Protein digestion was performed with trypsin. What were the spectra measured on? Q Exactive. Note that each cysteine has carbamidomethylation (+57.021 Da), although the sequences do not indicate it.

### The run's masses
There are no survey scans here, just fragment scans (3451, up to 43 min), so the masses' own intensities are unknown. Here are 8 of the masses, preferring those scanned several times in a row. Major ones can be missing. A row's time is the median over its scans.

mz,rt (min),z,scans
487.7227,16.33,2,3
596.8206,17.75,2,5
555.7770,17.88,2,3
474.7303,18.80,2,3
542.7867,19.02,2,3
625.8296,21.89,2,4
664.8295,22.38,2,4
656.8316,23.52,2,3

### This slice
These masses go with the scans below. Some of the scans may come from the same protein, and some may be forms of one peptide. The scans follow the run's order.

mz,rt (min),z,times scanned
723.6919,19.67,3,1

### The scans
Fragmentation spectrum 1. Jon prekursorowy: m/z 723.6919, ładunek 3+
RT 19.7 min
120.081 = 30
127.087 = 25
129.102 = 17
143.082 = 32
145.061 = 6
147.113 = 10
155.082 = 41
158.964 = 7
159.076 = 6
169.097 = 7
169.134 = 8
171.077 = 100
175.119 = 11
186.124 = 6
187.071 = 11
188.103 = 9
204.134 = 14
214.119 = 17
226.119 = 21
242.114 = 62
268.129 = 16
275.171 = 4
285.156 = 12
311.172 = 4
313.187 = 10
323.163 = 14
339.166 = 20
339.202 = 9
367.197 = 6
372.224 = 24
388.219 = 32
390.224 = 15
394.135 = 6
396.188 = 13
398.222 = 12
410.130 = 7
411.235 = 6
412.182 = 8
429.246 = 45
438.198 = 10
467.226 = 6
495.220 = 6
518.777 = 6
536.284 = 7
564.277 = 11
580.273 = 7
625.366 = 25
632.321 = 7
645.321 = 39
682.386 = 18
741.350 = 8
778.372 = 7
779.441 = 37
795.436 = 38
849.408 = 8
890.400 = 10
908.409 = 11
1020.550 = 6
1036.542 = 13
Best match: GETGPSGPPGAPGAP(ox)GAP(ox)GPVGPAGK [0.35]; else another sequence or form [0.65]
Matched peaks: y1-H2O at 129.10, y1 at 147.11, a2 at 159.08, y2-H2O at 186.12, b2 at 187.07, y2 at 204.13, int(PGA) at 226.12, int(GPS) at 242.11, int(P(ox)GP) at 268.13, y3 at 275.17, int(GPVG) at 311.17, y7++ at 313.19, int(PSGP) at 339.17, int(P(ox)GPV) at 367.20, y4 at 372.22, int(PGAP(ox)G) at 396.19, y9++ at 398.22, int(P(ox)GAP(ox)G) at 412.18, y5 at 429.25, int(PGAP(ox)GA) at 467.23, y12++ at 518.78, y7 at 625.37, y8 at 682.39, y9 at 795.44, b11-H2O at 890.40, b11 at 908.41, y12 at 1036.54

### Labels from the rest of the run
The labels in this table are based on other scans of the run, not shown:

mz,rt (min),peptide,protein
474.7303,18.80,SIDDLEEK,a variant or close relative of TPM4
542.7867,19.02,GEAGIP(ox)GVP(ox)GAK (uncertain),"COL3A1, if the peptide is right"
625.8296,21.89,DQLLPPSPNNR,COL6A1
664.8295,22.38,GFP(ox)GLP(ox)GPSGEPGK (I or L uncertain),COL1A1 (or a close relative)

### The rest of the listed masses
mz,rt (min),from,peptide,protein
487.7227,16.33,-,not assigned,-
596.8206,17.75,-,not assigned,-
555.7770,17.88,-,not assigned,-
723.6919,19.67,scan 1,GETGPSGPPGAPGAP(ox)GAP(ox)GPVGPAGK (only a guess),-
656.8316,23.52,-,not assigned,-